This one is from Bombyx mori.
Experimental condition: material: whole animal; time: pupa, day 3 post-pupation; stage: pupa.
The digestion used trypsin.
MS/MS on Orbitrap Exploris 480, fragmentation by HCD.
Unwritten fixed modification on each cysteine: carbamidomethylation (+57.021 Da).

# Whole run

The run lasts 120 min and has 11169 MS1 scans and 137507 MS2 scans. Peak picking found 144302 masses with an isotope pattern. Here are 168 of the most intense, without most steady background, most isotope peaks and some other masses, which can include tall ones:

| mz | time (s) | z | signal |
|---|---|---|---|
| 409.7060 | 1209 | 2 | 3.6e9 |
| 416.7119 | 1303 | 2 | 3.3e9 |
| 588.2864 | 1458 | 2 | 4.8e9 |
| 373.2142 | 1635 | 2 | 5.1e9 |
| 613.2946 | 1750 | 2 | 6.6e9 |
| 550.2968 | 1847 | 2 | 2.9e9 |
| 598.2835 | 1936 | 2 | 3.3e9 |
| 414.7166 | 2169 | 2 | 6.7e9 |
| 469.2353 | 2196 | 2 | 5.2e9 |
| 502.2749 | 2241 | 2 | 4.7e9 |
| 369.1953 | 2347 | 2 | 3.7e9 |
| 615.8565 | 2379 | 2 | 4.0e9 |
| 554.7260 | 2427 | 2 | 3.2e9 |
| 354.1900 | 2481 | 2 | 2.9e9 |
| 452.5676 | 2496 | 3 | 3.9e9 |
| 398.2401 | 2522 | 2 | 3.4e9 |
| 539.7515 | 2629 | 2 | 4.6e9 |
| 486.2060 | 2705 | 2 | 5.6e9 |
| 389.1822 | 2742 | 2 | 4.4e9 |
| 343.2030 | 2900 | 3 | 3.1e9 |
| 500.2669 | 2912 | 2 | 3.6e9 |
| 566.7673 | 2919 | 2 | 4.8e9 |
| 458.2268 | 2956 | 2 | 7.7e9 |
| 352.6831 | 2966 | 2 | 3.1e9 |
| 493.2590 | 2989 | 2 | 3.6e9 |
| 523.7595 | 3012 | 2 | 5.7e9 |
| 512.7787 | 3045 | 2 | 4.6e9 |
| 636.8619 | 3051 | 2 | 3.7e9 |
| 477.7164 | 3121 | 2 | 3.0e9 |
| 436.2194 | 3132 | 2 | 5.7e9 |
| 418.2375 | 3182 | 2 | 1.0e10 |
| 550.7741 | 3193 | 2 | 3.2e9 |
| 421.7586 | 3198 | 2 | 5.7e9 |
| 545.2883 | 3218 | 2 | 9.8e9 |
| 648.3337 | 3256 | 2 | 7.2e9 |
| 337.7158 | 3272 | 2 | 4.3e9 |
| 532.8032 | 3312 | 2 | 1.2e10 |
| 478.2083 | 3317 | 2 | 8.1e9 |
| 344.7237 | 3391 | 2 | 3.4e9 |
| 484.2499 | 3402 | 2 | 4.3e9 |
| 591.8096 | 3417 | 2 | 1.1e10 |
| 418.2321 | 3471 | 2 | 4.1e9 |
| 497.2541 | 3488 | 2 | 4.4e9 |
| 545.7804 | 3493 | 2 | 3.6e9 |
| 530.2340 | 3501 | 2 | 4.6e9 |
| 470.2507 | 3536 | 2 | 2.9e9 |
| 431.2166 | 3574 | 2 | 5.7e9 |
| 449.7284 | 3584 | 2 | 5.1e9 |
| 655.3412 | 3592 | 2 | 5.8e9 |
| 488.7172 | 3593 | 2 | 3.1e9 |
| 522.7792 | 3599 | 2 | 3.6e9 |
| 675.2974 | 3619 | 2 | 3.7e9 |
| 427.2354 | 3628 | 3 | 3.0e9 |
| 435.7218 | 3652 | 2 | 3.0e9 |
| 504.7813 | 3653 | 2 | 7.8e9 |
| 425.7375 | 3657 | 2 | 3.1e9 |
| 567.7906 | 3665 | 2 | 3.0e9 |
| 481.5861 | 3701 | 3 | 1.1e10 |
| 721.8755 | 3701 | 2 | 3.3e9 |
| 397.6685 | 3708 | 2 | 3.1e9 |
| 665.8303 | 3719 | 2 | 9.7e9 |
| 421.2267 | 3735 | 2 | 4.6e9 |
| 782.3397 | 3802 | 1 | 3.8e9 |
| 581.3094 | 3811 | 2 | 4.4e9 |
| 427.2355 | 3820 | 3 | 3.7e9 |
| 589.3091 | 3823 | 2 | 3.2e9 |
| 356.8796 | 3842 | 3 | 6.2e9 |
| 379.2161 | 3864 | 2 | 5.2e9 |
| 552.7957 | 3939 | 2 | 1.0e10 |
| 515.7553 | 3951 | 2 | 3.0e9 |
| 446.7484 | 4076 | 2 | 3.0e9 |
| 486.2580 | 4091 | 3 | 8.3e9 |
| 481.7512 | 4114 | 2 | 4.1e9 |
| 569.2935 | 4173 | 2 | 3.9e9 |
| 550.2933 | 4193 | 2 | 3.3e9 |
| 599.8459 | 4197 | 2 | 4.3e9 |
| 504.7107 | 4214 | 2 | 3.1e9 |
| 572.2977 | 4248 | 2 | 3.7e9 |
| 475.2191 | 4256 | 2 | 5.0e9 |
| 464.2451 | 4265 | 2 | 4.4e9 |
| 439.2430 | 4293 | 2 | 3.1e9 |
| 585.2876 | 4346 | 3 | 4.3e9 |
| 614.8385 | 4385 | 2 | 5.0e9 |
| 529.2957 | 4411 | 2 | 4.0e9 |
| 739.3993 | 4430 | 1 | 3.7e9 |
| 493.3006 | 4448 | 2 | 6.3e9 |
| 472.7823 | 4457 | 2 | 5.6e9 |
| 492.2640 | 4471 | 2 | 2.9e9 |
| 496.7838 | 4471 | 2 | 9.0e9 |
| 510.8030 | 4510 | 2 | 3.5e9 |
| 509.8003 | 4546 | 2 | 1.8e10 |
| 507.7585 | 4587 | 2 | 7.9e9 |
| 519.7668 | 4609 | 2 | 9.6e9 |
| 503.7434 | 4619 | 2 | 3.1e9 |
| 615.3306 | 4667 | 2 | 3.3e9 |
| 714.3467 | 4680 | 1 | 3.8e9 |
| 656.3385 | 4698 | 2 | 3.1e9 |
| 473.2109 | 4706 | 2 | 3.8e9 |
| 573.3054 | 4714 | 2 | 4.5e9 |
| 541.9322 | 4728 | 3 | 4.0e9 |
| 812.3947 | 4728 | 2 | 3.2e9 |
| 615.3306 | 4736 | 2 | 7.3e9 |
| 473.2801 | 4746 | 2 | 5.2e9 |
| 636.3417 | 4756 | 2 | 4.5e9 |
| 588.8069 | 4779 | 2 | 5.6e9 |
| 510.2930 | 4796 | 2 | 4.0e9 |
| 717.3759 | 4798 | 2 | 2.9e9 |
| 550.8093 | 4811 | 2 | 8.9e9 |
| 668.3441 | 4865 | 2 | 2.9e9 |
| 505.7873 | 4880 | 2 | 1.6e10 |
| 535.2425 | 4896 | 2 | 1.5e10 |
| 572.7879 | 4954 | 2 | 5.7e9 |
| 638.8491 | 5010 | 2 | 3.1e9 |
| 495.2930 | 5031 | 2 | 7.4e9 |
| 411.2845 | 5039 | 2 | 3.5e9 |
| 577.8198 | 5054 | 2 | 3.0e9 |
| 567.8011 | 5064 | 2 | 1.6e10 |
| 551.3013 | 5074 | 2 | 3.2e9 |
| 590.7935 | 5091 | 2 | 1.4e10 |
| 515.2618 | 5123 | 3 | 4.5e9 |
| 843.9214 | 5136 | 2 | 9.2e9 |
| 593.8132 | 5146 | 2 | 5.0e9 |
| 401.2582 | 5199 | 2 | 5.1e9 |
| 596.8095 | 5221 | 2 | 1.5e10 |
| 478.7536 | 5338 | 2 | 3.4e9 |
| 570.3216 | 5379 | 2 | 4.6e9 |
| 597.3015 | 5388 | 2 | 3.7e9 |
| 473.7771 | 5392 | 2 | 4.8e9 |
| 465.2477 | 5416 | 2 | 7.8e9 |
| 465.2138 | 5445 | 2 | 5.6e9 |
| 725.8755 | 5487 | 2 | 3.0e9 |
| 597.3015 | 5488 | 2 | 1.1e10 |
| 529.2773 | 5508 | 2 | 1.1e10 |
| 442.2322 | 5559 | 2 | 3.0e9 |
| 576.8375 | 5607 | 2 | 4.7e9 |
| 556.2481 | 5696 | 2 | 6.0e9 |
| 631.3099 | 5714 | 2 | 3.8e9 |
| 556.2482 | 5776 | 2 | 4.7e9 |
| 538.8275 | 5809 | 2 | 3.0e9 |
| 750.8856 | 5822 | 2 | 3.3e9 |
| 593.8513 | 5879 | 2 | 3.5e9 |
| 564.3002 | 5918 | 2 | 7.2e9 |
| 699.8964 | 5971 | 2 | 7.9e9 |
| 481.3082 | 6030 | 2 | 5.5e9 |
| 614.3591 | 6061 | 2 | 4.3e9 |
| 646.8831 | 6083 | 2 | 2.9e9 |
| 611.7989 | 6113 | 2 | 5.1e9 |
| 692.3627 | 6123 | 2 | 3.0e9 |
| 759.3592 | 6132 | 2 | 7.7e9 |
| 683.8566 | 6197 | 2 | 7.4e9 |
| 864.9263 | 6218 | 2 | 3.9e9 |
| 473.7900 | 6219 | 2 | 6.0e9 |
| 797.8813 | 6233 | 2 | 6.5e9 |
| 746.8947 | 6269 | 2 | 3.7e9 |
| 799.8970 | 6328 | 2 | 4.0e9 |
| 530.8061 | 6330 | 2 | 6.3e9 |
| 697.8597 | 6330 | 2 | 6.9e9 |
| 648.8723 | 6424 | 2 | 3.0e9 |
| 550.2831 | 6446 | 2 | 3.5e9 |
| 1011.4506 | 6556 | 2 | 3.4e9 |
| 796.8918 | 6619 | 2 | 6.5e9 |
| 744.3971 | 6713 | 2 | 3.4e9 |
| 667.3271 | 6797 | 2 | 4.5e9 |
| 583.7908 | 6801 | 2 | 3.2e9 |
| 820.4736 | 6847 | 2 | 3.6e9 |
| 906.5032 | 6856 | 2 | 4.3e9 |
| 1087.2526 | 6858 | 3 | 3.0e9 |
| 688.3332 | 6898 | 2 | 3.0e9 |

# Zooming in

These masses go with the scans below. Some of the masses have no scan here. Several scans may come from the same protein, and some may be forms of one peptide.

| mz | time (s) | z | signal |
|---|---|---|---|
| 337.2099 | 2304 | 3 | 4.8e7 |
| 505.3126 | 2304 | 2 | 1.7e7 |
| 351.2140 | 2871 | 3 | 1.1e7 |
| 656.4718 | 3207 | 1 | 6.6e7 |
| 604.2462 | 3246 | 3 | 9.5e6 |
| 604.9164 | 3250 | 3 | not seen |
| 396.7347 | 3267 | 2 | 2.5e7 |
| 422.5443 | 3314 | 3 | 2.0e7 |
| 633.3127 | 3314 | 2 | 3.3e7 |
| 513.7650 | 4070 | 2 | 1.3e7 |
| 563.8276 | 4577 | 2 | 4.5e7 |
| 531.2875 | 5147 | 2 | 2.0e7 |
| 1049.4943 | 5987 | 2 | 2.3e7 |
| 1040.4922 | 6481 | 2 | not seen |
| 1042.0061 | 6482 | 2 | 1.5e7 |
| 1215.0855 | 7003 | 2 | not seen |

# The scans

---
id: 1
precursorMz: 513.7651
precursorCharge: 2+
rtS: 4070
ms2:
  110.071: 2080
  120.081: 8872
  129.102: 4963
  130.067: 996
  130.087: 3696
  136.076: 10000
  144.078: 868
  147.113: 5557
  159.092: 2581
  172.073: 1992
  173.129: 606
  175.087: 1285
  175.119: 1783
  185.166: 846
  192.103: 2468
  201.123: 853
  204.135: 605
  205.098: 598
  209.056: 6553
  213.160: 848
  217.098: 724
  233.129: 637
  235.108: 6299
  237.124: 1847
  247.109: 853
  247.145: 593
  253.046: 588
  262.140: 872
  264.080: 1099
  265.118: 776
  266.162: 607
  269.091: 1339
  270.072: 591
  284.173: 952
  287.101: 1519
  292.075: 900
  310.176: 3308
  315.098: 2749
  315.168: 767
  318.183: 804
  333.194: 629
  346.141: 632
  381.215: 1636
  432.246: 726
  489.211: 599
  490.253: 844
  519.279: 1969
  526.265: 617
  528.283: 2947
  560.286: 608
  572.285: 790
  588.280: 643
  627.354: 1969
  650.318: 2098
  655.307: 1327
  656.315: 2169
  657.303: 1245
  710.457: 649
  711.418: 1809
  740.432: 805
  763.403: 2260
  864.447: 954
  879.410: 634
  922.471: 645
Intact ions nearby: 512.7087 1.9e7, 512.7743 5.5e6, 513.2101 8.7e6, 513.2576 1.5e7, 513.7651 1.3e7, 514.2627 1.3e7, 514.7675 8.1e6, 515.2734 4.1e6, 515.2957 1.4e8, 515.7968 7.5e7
Peak labels: 120.08: Imm-F; 129.10: y1-H2O; 130.09: y1-NH3; 136.08: Imm-Y; 144.08: a2; 147.11: y1; 172.07: b2; 269.09: b3-H2O; 270.07: b3-NH3; 287.10: b3; 310.18: y2; 318.18: internal VFA; 381.22: y3; 528.28: y4; 627.35: y5; 740.43: y6
Proposed sequence: NGDIVFAYK [almost certain]
Protein: PSI domain-containing protein (A0A8R2GD22)

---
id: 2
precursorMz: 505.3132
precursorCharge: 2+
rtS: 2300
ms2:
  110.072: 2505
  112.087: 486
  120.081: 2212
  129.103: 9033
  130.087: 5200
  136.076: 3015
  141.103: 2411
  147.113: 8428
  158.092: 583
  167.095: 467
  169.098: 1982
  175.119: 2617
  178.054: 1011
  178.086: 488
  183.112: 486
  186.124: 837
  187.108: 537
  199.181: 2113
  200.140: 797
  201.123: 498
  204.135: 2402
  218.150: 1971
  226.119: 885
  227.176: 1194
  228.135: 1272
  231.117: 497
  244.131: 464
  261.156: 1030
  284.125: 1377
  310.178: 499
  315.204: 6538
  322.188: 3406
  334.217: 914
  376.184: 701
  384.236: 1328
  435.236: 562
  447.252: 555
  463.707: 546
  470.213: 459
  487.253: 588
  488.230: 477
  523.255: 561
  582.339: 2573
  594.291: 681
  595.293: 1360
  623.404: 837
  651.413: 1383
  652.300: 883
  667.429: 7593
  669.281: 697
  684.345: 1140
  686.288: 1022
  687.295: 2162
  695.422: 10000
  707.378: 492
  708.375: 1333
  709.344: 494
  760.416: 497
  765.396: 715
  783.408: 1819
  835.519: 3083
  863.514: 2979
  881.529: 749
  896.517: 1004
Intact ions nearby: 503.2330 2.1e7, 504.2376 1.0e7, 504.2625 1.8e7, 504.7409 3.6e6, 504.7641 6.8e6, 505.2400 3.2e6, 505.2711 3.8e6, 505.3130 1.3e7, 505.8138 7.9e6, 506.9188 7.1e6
Peak labels: 112.09: Imm-R-NH3; 129.10: y1-H2O; 130.09: y1-NH3; 147.11: y1; 200.14: a2; 201.12: y2-NH3; 218.15: y2; 228.14: b2; 315.20: y3; 384.24: b3; 582.34: b5; 667.43: a6; 695.42: b6; 835.52: a8; 863.51: b8
Proposed sequence: LNRPTIPAK [almost certain]
Protein: sulfiredoxin (A0A8R2M1Y6)

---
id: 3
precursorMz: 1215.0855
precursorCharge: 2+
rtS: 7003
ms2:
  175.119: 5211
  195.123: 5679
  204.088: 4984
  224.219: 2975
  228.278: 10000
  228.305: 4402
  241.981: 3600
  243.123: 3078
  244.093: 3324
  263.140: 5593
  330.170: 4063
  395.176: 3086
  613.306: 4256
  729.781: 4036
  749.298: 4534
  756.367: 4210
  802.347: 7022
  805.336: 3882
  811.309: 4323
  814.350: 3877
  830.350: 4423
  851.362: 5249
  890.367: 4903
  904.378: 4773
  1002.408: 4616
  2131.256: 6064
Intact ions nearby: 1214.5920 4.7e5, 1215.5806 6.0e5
Peak labels: nothing assigned
Proposed sequence: no reliable match

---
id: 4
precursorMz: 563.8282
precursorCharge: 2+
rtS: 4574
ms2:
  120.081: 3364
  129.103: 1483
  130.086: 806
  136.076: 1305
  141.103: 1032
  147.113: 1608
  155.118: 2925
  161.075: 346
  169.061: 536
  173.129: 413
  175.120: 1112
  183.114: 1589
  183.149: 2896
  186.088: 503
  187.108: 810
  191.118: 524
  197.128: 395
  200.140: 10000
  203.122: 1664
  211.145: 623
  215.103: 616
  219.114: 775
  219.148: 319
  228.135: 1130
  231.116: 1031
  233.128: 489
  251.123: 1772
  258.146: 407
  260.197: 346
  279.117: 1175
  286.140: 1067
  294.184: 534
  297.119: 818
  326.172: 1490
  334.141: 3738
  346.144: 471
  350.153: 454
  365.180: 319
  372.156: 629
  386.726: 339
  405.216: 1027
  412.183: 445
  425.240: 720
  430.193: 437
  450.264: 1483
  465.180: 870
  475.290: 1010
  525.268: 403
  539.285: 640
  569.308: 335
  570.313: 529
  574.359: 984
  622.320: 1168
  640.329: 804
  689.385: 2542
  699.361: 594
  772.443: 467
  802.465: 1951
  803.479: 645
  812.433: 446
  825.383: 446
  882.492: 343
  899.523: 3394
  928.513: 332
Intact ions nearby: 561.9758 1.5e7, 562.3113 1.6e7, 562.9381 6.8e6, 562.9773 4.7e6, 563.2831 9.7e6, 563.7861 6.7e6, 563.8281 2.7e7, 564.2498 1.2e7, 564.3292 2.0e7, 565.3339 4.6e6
Peak labels: 129.10: y1-H2O; 130.09: y1-NH3; 147.11: y1; 200.14: a2; 228.14: b2; 260.20: y2; 326.17: internal PID; 425.24: internal PIDV; 430.19: internal DVNT; 450.26: y8++; 475.29: y4; 539.29: internal PIDVN; 574.36: y5; 640.33: internal PIDVNT; 689.39: y6; 802.47: y7; 882.49: y8-NH3; 899.52: y8
Proposed sequence: NIPIDVNTIK [almost certain]
Protein: PSI domain-containing protein (A0A8R2GD22)

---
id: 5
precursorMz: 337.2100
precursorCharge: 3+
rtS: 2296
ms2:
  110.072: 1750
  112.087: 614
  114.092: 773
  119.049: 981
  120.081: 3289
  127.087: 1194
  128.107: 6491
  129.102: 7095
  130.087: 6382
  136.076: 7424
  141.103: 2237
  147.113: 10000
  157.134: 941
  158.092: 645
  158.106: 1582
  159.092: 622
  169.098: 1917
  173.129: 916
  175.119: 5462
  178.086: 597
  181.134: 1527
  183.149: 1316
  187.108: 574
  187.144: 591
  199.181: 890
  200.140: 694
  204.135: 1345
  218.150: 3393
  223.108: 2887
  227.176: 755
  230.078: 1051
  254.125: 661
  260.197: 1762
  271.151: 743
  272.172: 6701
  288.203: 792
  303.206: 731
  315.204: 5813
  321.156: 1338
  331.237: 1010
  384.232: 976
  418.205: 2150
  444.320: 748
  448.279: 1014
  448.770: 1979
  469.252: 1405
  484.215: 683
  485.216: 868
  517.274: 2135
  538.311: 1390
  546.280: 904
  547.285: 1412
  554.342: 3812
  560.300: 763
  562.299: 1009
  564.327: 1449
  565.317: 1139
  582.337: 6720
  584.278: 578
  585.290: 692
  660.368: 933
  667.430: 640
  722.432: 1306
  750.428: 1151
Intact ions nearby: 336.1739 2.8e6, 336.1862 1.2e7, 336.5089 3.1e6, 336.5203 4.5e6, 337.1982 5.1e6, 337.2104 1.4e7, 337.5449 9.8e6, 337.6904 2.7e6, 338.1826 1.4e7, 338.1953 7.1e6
The same neutral mass as scan 2, in a different charge state and at about the same time. Shared peaks include scan 2's b3, b5, y1, y2 and y3.
Peak labels: 112.09: Imm-R-NH3; 129.10: y1-H2O; 130.09: y1-NH3; 147.11: y1; 158.11: y3++; 200.14: a2; 218.15: y2; 315.20: y3; 384.23: b3; 448.77: y8++; 469.25: internal NRPT; 554.34: a5; 564.33: b5-H2O; 582.34: b5
Proposed sequence: LNRPTIPAK [almost certain]
Protein: sulfiredoxin (A0A8R2M1Y6)

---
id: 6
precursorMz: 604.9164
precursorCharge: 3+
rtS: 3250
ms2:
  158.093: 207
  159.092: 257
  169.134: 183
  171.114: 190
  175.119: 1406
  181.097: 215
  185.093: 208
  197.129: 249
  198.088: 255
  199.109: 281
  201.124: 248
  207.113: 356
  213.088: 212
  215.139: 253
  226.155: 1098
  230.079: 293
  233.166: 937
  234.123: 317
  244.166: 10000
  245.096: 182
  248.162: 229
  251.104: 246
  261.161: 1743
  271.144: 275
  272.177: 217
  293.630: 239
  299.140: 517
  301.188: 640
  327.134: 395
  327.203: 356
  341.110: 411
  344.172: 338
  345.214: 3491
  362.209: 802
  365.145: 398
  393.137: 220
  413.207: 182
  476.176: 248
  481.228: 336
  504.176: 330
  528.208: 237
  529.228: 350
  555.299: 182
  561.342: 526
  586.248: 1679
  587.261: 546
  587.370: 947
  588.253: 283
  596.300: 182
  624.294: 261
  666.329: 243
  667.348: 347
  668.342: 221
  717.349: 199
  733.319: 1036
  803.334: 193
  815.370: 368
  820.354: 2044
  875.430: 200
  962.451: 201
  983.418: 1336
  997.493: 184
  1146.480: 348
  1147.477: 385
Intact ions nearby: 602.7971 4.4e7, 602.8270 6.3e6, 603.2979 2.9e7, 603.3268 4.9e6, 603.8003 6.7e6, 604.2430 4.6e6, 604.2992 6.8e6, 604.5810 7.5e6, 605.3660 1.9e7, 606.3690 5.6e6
Peak labels: 158.09: y1-NH3; 175.12: y1; 230.08: internal GGD; 293.63: y5++; 529.23: y4; 586.25: y5; 733.32: y6; 803.33: y7-NH3; 820.35: y7; 983.42: y8; 1146.48: y9; 1147.48: y9 M+1
Proposed sequence: GSQGGDYYYSFGGCHR as its M+2 isotope [highly likely]
Protein: sulfiredoxin (A0A8R2M1Y6)

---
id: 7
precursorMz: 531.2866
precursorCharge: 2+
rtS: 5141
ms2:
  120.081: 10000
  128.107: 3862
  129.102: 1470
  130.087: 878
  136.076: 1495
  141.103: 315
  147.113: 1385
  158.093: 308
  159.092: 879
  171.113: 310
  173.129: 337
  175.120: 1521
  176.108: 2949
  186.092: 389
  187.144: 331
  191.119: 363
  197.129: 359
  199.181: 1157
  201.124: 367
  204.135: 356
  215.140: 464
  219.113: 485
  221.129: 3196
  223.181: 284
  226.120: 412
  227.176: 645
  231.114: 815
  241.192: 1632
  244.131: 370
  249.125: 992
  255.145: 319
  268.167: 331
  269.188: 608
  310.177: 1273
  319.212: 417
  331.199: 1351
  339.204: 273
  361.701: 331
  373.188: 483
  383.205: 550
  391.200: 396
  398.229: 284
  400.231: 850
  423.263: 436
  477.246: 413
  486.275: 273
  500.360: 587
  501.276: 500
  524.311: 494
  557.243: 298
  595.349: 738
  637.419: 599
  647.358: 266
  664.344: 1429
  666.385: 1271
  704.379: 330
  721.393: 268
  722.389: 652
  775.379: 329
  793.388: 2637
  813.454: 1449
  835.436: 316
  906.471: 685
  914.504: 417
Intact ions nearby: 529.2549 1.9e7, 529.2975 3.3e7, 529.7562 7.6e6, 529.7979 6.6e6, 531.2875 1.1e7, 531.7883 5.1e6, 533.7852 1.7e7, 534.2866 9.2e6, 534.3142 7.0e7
Peak labels: 120.08: Imm-F; 129.10: y1-H2O; 130.09: y1-NH3; 136.08: Imm-Y; 147.11: y1; 187.14: internal TL-CO; 191.12: internal FA-CO; 197.13: internal TL-H2O; 215.14: internal TL; 219.11: internal FA; 221.13: a2; 226.12: internal AAT-H2O; 231.11: b2-H2O; 244.13: internal AAT; 249.13: b2; 310.18: y2; 391.20: internal TFAA; 398.23: y7-H2O++; 423.26: y3; 524.31: y4; 595.35: y5; 666.39: y6; 813.45: y7; 914.50: y8
Proposed sequence: FTFAATLYK [almost certain]
Protein: PSI domain-containing protein (A0A8R2GD22)

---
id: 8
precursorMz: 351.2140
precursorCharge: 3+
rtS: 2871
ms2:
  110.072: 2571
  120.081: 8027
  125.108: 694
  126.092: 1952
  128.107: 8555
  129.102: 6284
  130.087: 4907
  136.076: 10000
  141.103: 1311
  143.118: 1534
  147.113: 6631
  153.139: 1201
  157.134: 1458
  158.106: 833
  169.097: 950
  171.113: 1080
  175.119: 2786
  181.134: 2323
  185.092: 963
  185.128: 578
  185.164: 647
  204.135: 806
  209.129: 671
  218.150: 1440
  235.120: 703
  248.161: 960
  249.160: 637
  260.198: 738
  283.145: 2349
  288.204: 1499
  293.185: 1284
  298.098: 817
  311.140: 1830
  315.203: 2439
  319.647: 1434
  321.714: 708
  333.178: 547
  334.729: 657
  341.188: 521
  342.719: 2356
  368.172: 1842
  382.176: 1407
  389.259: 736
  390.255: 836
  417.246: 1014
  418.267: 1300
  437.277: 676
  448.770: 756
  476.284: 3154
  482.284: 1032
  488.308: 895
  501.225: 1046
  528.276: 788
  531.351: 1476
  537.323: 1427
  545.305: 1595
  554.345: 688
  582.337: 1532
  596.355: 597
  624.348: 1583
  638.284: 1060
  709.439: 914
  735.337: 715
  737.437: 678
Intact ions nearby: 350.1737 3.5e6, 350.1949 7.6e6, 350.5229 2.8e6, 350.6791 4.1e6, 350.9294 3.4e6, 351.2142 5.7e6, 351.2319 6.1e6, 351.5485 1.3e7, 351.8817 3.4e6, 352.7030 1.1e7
Compared with scan 2, this peptide measures about 42.01 Da heavier. Shared peaks include that scan's y1, y2 and y3. Shifted by that mass: scan 2's b5 to 624.35, b6 to 737.44.
Peak labels: 128.11: a1; 129.10: y1-H2O; 130.09: y1-NH3; 147.11: y1; 158.11: y3++; 218.15: y2; 315.20: y3; 448.77: y8++; 596.36: a5; 624.35: b5; 709.44: a6; 737.44: b6
Proposed sequence: [+42.0106]-LNRPTIPAK [more likely than not]
Protein: sulfiredoxin (A0A8R2M1Y6), if the peptide is right

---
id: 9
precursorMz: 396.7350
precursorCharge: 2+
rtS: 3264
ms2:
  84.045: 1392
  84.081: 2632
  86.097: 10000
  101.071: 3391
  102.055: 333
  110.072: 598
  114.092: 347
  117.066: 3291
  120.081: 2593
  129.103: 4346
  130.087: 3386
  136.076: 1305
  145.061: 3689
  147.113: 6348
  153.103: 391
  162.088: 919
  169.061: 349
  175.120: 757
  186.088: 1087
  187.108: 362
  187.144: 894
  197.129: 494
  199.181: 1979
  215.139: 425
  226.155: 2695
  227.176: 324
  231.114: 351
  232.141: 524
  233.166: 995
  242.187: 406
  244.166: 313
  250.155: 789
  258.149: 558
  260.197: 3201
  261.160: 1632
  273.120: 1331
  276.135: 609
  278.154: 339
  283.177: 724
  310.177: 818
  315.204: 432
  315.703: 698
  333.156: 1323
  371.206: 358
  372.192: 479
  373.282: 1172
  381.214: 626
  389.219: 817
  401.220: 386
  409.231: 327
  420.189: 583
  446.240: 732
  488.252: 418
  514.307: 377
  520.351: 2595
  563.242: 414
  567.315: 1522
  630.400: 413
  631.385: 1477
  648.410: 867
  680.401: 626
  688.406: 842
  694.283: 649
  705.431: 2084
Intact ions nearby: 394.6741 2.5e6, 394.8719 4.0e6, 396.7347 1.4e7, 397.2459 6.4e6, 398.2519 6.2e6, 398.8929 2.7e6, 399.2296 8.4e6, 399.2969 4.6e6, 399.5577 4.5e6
Peak labels: 84.05: Imm-Q-NH3; 84.08: Imm-K-NH3; 86.10: Imm-L/I; 101.07: Imm-Q; 117.07: a2; 120.08: Imm-F; 129.10: y1-H2O; 130.09: y1-NH3; 145.06: b2; 147.11: y1; 186.09: internal GQ; 199.18: internal LI-CO; 227.18: internal LI; 233.17: internal FL-CO; 242.19: y2-H2O; 260.20: y2; 261.16: internal FL; 273.12: b3; 276.14: internal QF; 333.16: internal GQF; 373.28: y3; 389.22: internal QFL; 420.19: b4; 446.24: internal GQFL; 520.35: y4; 631.39: y5-NH3; 648.41: y5; 688.41: y6-NH3; 705.43: y6
Proposed sequence: SGQFLIK [almost certain]
Protein: PSI domain-containing protein (A0A8R2GD22)

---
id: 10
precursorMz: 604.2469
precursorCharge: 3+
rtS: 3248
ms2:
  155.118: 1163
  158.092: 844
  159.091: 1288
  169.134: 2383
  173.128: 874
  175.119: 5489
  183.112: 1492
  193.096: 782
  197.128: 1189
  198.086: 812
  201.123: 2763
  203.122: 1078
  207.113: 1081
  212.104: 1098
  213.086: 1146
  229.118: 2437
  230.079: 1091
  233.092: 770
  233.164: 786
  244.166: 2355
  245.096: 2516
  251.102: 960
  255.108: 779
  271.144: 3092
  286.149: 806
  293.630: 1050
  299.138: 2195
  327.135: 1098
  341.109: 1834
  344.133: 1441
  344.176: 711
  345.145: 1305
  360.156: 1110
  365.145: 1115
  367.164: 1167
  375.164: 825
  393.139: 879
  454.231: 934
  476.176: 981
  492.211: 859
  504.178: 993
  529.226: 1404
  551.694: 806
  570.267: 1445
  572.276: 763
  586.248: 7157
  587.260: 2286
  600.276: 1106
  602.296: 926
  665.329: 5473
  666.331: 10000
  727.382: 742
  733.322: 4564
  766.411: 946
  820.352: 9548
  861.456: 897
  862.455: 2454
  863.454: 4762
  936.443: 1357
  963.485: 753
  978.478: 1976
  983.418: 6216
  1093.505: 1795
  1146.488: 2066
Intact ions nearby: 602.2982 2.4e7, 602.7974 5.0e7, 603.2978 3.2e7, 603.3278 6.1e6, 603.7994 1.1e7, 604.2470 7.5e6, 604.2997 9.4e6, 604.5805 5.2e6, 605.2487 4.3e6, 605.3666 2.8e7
Peak labels: 158.09: y1-NH3; 175.12: y1; 230.08: internal GGD; 255.11: b3-H2O; 293.63: y5++; 367.16: y6++; 393.14: internal GGDY; 492.21: y8++; 529.23: y4; 586.25: y5; 733.32: y6; 820.35: y7; 983.42: y8; 1146.49: y9
Proposed sequence: GSQGGDYYYSFGGCHR [highly likely]
Protein: sulfiredoxin (A0A8R2M1Y6)

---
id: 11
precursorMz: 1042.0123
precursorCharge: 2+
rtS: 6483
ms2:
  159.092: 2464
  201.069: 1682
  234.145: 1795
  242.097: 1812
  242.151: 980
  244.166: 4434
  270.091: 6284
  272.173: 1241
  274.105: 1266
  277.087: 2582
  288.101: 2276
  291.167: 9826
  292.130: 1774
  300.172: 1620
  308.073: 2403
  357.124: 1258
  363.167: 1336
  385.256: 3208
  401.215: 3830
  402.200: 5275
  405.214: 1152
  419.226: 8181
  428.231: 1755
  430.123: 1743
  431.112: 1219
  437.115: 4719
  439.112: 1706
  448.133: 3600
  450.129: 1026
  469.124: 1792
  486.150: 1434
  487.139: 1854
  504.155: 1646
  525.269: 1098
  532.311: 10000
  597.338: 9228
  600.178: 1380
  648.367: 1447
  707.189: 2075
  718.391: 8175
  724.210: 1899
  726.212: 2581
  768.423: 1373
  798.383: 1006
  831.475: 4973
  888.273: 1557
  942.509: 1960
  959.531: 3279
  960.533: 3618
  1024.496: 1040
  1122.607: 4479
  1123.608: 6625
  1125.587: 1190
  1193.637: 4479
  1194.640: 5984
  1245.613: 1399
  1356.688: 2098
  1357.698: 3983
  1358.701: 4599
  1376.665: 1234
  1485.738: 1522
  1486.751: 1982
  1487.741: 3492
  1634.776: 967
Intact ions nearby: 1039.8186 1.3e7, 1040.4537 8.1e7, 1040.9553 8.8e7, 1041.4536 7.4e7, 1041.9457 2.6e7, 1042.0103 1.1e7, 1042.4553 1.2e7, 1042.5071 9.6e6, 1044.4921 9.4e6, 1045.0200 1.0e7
Peak labels: 244.17: y2; 525.27: b6-H2O; 648.37: y5; 1245.61: y10; 1376.67: y11
Proposed sequence: VGISDAYMTDAFYYQIPK as its M+1 isotope [about even]
Protein: PSI domain-containing protein (A0A8R2GD22), if the peptide is right

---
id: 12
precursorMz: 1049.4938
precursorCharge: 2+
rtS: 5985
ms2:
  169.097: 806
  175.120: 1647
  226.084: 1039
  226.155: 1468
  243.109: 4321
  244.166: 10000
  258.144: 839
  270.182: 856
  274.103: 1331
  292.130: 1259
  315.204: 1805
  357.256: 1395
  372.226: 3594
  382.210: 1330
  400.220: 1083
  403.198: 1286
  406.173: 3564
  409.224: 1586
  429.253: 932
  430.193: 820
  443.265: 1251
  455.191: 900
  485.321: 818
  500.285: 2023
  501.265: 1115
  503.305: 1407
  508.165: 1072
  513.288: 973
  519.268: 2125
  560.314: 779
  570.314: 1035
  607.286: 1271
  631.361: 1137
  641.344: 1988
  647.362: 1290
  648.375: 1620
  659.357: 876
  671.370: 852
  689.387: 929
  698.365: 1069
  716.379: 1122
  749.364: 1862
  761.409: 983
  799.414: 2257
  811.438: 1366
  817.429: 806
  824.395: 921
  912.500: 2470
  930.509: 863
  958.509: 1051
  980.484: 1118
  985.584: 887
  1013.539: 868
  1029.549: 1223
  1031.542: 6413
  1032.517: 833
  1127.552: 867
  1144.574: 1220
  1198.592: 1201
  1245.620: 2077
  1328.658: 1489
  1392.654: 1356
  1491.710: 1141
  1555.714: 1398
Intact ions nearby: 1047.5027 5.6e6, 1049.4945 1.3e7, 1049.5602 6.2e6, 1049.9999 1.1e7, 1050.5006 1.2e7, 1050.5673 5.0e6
Peak labels: 226.16: y2-H2O; 244.17: y2; 258.14: internal GIS; 270.18: b3; 274.10: internal SDA; 357.26: y3; 455.19: internal YYQ; 648.38: y5; 811.44: y6; 958.51: y7; 1029.55: y8; 1127.55: y9-NH3; 1144.57: y9; 1245.62: y10; 1328.66: y11-CH4SO; 1392.65: y11; 1555.71: y12
Proposed sequence: VGISDAYM[+15.9949]TDAFYYQIPK [almost certain]
Protein: PSI domain-containing protein (A0A8R2GD22)

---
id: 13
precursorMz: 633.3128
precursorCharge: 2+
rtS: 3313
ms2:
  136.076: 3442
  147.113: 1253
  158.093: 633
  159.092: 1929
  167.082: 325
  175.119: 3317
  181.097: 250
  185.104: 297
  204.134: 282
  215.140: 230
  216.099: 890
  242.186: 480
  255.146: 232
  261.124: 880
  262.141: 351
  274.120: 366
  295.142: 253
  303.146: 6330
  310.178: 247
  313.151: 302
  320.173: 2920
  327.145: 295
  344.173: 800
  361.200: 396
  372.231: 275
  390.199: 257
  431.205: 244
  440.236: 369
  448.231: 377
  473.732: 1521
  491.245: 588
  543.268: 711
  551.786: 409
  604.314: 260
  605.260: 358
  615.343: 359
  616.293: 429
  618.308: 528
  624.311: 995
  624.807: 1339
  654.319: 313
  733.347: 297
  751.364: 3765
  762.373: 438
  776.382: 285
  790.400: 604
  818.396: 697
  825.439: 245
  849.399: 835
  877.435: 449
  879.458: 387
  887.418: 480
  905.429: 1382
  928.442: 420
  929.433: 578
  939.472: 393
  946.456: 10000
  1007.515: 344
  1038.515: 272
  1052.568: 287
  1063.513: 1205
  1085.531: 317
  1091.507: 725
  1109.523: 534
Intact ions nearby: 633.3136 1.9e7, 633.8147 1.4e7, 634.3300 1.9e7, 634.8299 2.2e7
Peak labels: 136.08: Imm-Y; 158.09: y1-NH3; 159.09: Imm-W; 175.12: y1; 216.10: internal SQ; 274.12: internal WS; 295.14: internal PSQ-H2O; 303.15: b2-NH3; 313.15: internal PSQ; 320.17: b2; 344.17: y2-NH3; 361.20: y2; 431.21: y3-NH3; 448.23: y3; 473.73: y7++; 543.27: y8-NH3++; 551.79: y8++; 624.31: precursor-H2O++; 624.81: precursor-NH3++; 762.37: y5; 790.40: a6; 818.40: b6; 849.40: y6; 877.44: a7; 887.42: b7-H2O; 905.43: b7; 928.44: y7-H2O; 929.43: y7-NH3; 946.46: y7; 1063.51: a8; 1085.53: y8-NH3; 1091.51: b8
Proposed sequence: YRPSQWSWR [almost certain]
Protein: PSI domain-containing protein (A0A8R2GD22)

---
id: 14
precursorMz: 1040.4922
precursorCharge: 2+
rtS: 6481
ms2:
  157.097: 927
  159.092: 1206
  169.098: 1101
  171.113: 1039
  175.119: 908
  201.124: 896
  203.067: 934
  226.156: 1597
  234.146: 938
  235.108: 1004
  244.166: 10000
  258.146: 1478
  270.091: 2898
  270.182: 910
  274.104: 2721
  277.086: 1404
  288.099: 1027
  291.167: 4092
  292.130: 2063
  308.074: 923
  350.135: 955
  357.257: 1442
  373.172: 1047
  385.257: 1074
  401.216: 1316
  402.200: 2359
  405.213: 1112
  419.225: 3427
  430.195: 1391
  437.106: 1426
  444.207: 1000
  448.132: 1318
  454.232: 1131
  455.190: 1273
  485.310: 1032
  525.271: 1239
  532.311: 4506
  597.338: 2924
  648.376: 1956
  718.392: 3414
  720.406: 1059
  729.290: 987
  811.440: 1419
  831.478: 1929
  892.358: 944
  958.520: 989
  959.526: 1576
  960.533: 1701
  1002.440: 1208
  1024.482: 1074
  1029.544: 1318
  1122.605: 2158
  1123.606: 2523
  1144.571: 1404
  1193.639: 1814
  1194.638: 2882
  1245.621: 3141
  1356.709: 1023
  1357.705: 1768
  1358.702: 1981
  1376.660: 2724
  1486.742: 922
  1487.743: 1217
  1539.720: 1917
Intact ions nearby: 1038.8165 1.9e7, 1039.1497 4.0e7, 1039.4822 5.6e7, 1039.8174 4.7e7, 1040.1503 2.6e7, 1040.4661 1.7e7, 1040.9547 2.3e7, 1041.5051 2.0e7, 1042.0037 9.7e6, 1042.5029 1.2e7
Against scan 12, the neutral mass is about 18.00 Da lighter. The peaks in common include scan 12's y2, y3, y5, y6, y7, y8, y9 and y10.
Peak labels: 157.10: b2; 226.16: y2-H2O; 244.17: y2; 258.15: internal GIS; 270.18: b3; 357.26: y3; 405.21: internal YQI; 454.23: b5; 485.31: y4; 525.27: b6; 648.38: y5; 811.44: y6; 958.52: y7; 1029.54: y8; 1144.57: y9; 1245.62: y10
Proposed sequence: VGISD[-18.0106]AYM[+15.9949]TDAFYYQIPK [about even]; alternatively VGIS[-18.0106]DAYM[+15.9949]TDAFYYQIPK [less likely]
Same sequence; the site is what is uncertain.
Protein: PSI domain-containing protein (A0A8R2GD22)

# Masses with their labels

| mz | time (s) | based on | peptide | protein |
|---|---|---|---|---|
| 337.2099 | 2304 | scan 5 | LNRPTIPAK | sulfiredoxin (A0A8R2M1Y6) |
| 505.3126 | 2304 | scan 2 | LNRPTIPAK | sulfiredoxin (A0A8R2M1Y6) |
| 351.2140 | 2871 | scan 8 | [+42.0106]-LNRPTIPAK (uncertain) | sulfiredoxin (A0A8R2M1Y6), if the peptide is right |
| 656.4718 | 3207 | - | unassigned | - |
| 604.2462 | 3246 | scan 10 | GSQGGDYYYSFGGCHR | sulfiredoxin (A0A8R2M1Y6) |
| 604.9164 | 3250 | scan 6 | GSQGGDYYYSFGGCHR as its M+2 isotope | sulfiredoxin (A0A8R2M1Y6) |
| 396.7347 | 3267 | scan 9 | SGQFLIK | PSI domain-containing protein (A0A8R2GD22) |
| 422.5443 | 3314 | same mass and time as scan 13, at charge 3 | YRPSQWSWR | PSI domain-containing protein (A0A8R2GD22) |
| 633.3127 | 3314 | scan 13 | YRPSQWSWR | PSI domain-containing protein (A0A8R2GD22) |
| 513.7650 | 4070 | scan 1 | NGDIVFAYK | PSI domain-containing protein (A0A8R2GD22) |
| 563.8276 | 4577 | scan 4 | NIPIDVNTIK | PSI domain-containing protein (A0A8R2GD22) |
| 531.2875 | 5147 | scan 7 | FTFAATLYK | PSI domain-containing protein (A0A8R2GD22) |
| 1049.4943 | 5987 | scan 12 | VGISDAYM[+15.9949]TDAFYYQIPK | PSI domain-containing protein (A0A8R2GD22) |
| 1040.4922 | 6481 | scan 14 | VGISD[-18.0106]AYM[+15.9949]TDAFYYQIPK (site uncertain) | PSI domain-containing protein (A0A8R2GD22) |
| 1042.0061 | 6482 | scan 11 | VGISDAYMTDAFYYQIPK as its M+1 isotope (uncertain) | PSI domain-containing protein (A0A8R2GD22), if the peptide is right |
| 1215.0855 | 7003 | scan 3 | unassigned | - |

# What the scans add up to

- Scans 1, 4, 7, 9, 12, 13 and 14: 6 peptides of PSI domain-containing protein (A0A8R2GD22). These scans cover residues 291-318, 326-343 and 505-520 of its 533 residues. Scan 11 may belong here too.
- Scans 2, 5, 6 and 10: 2 peptides of sulfiredoxin (A0A8R2M1Y6). These scans cover residues 78-93 and 100-108 of its 129 residues. Scan 8 may belong here too.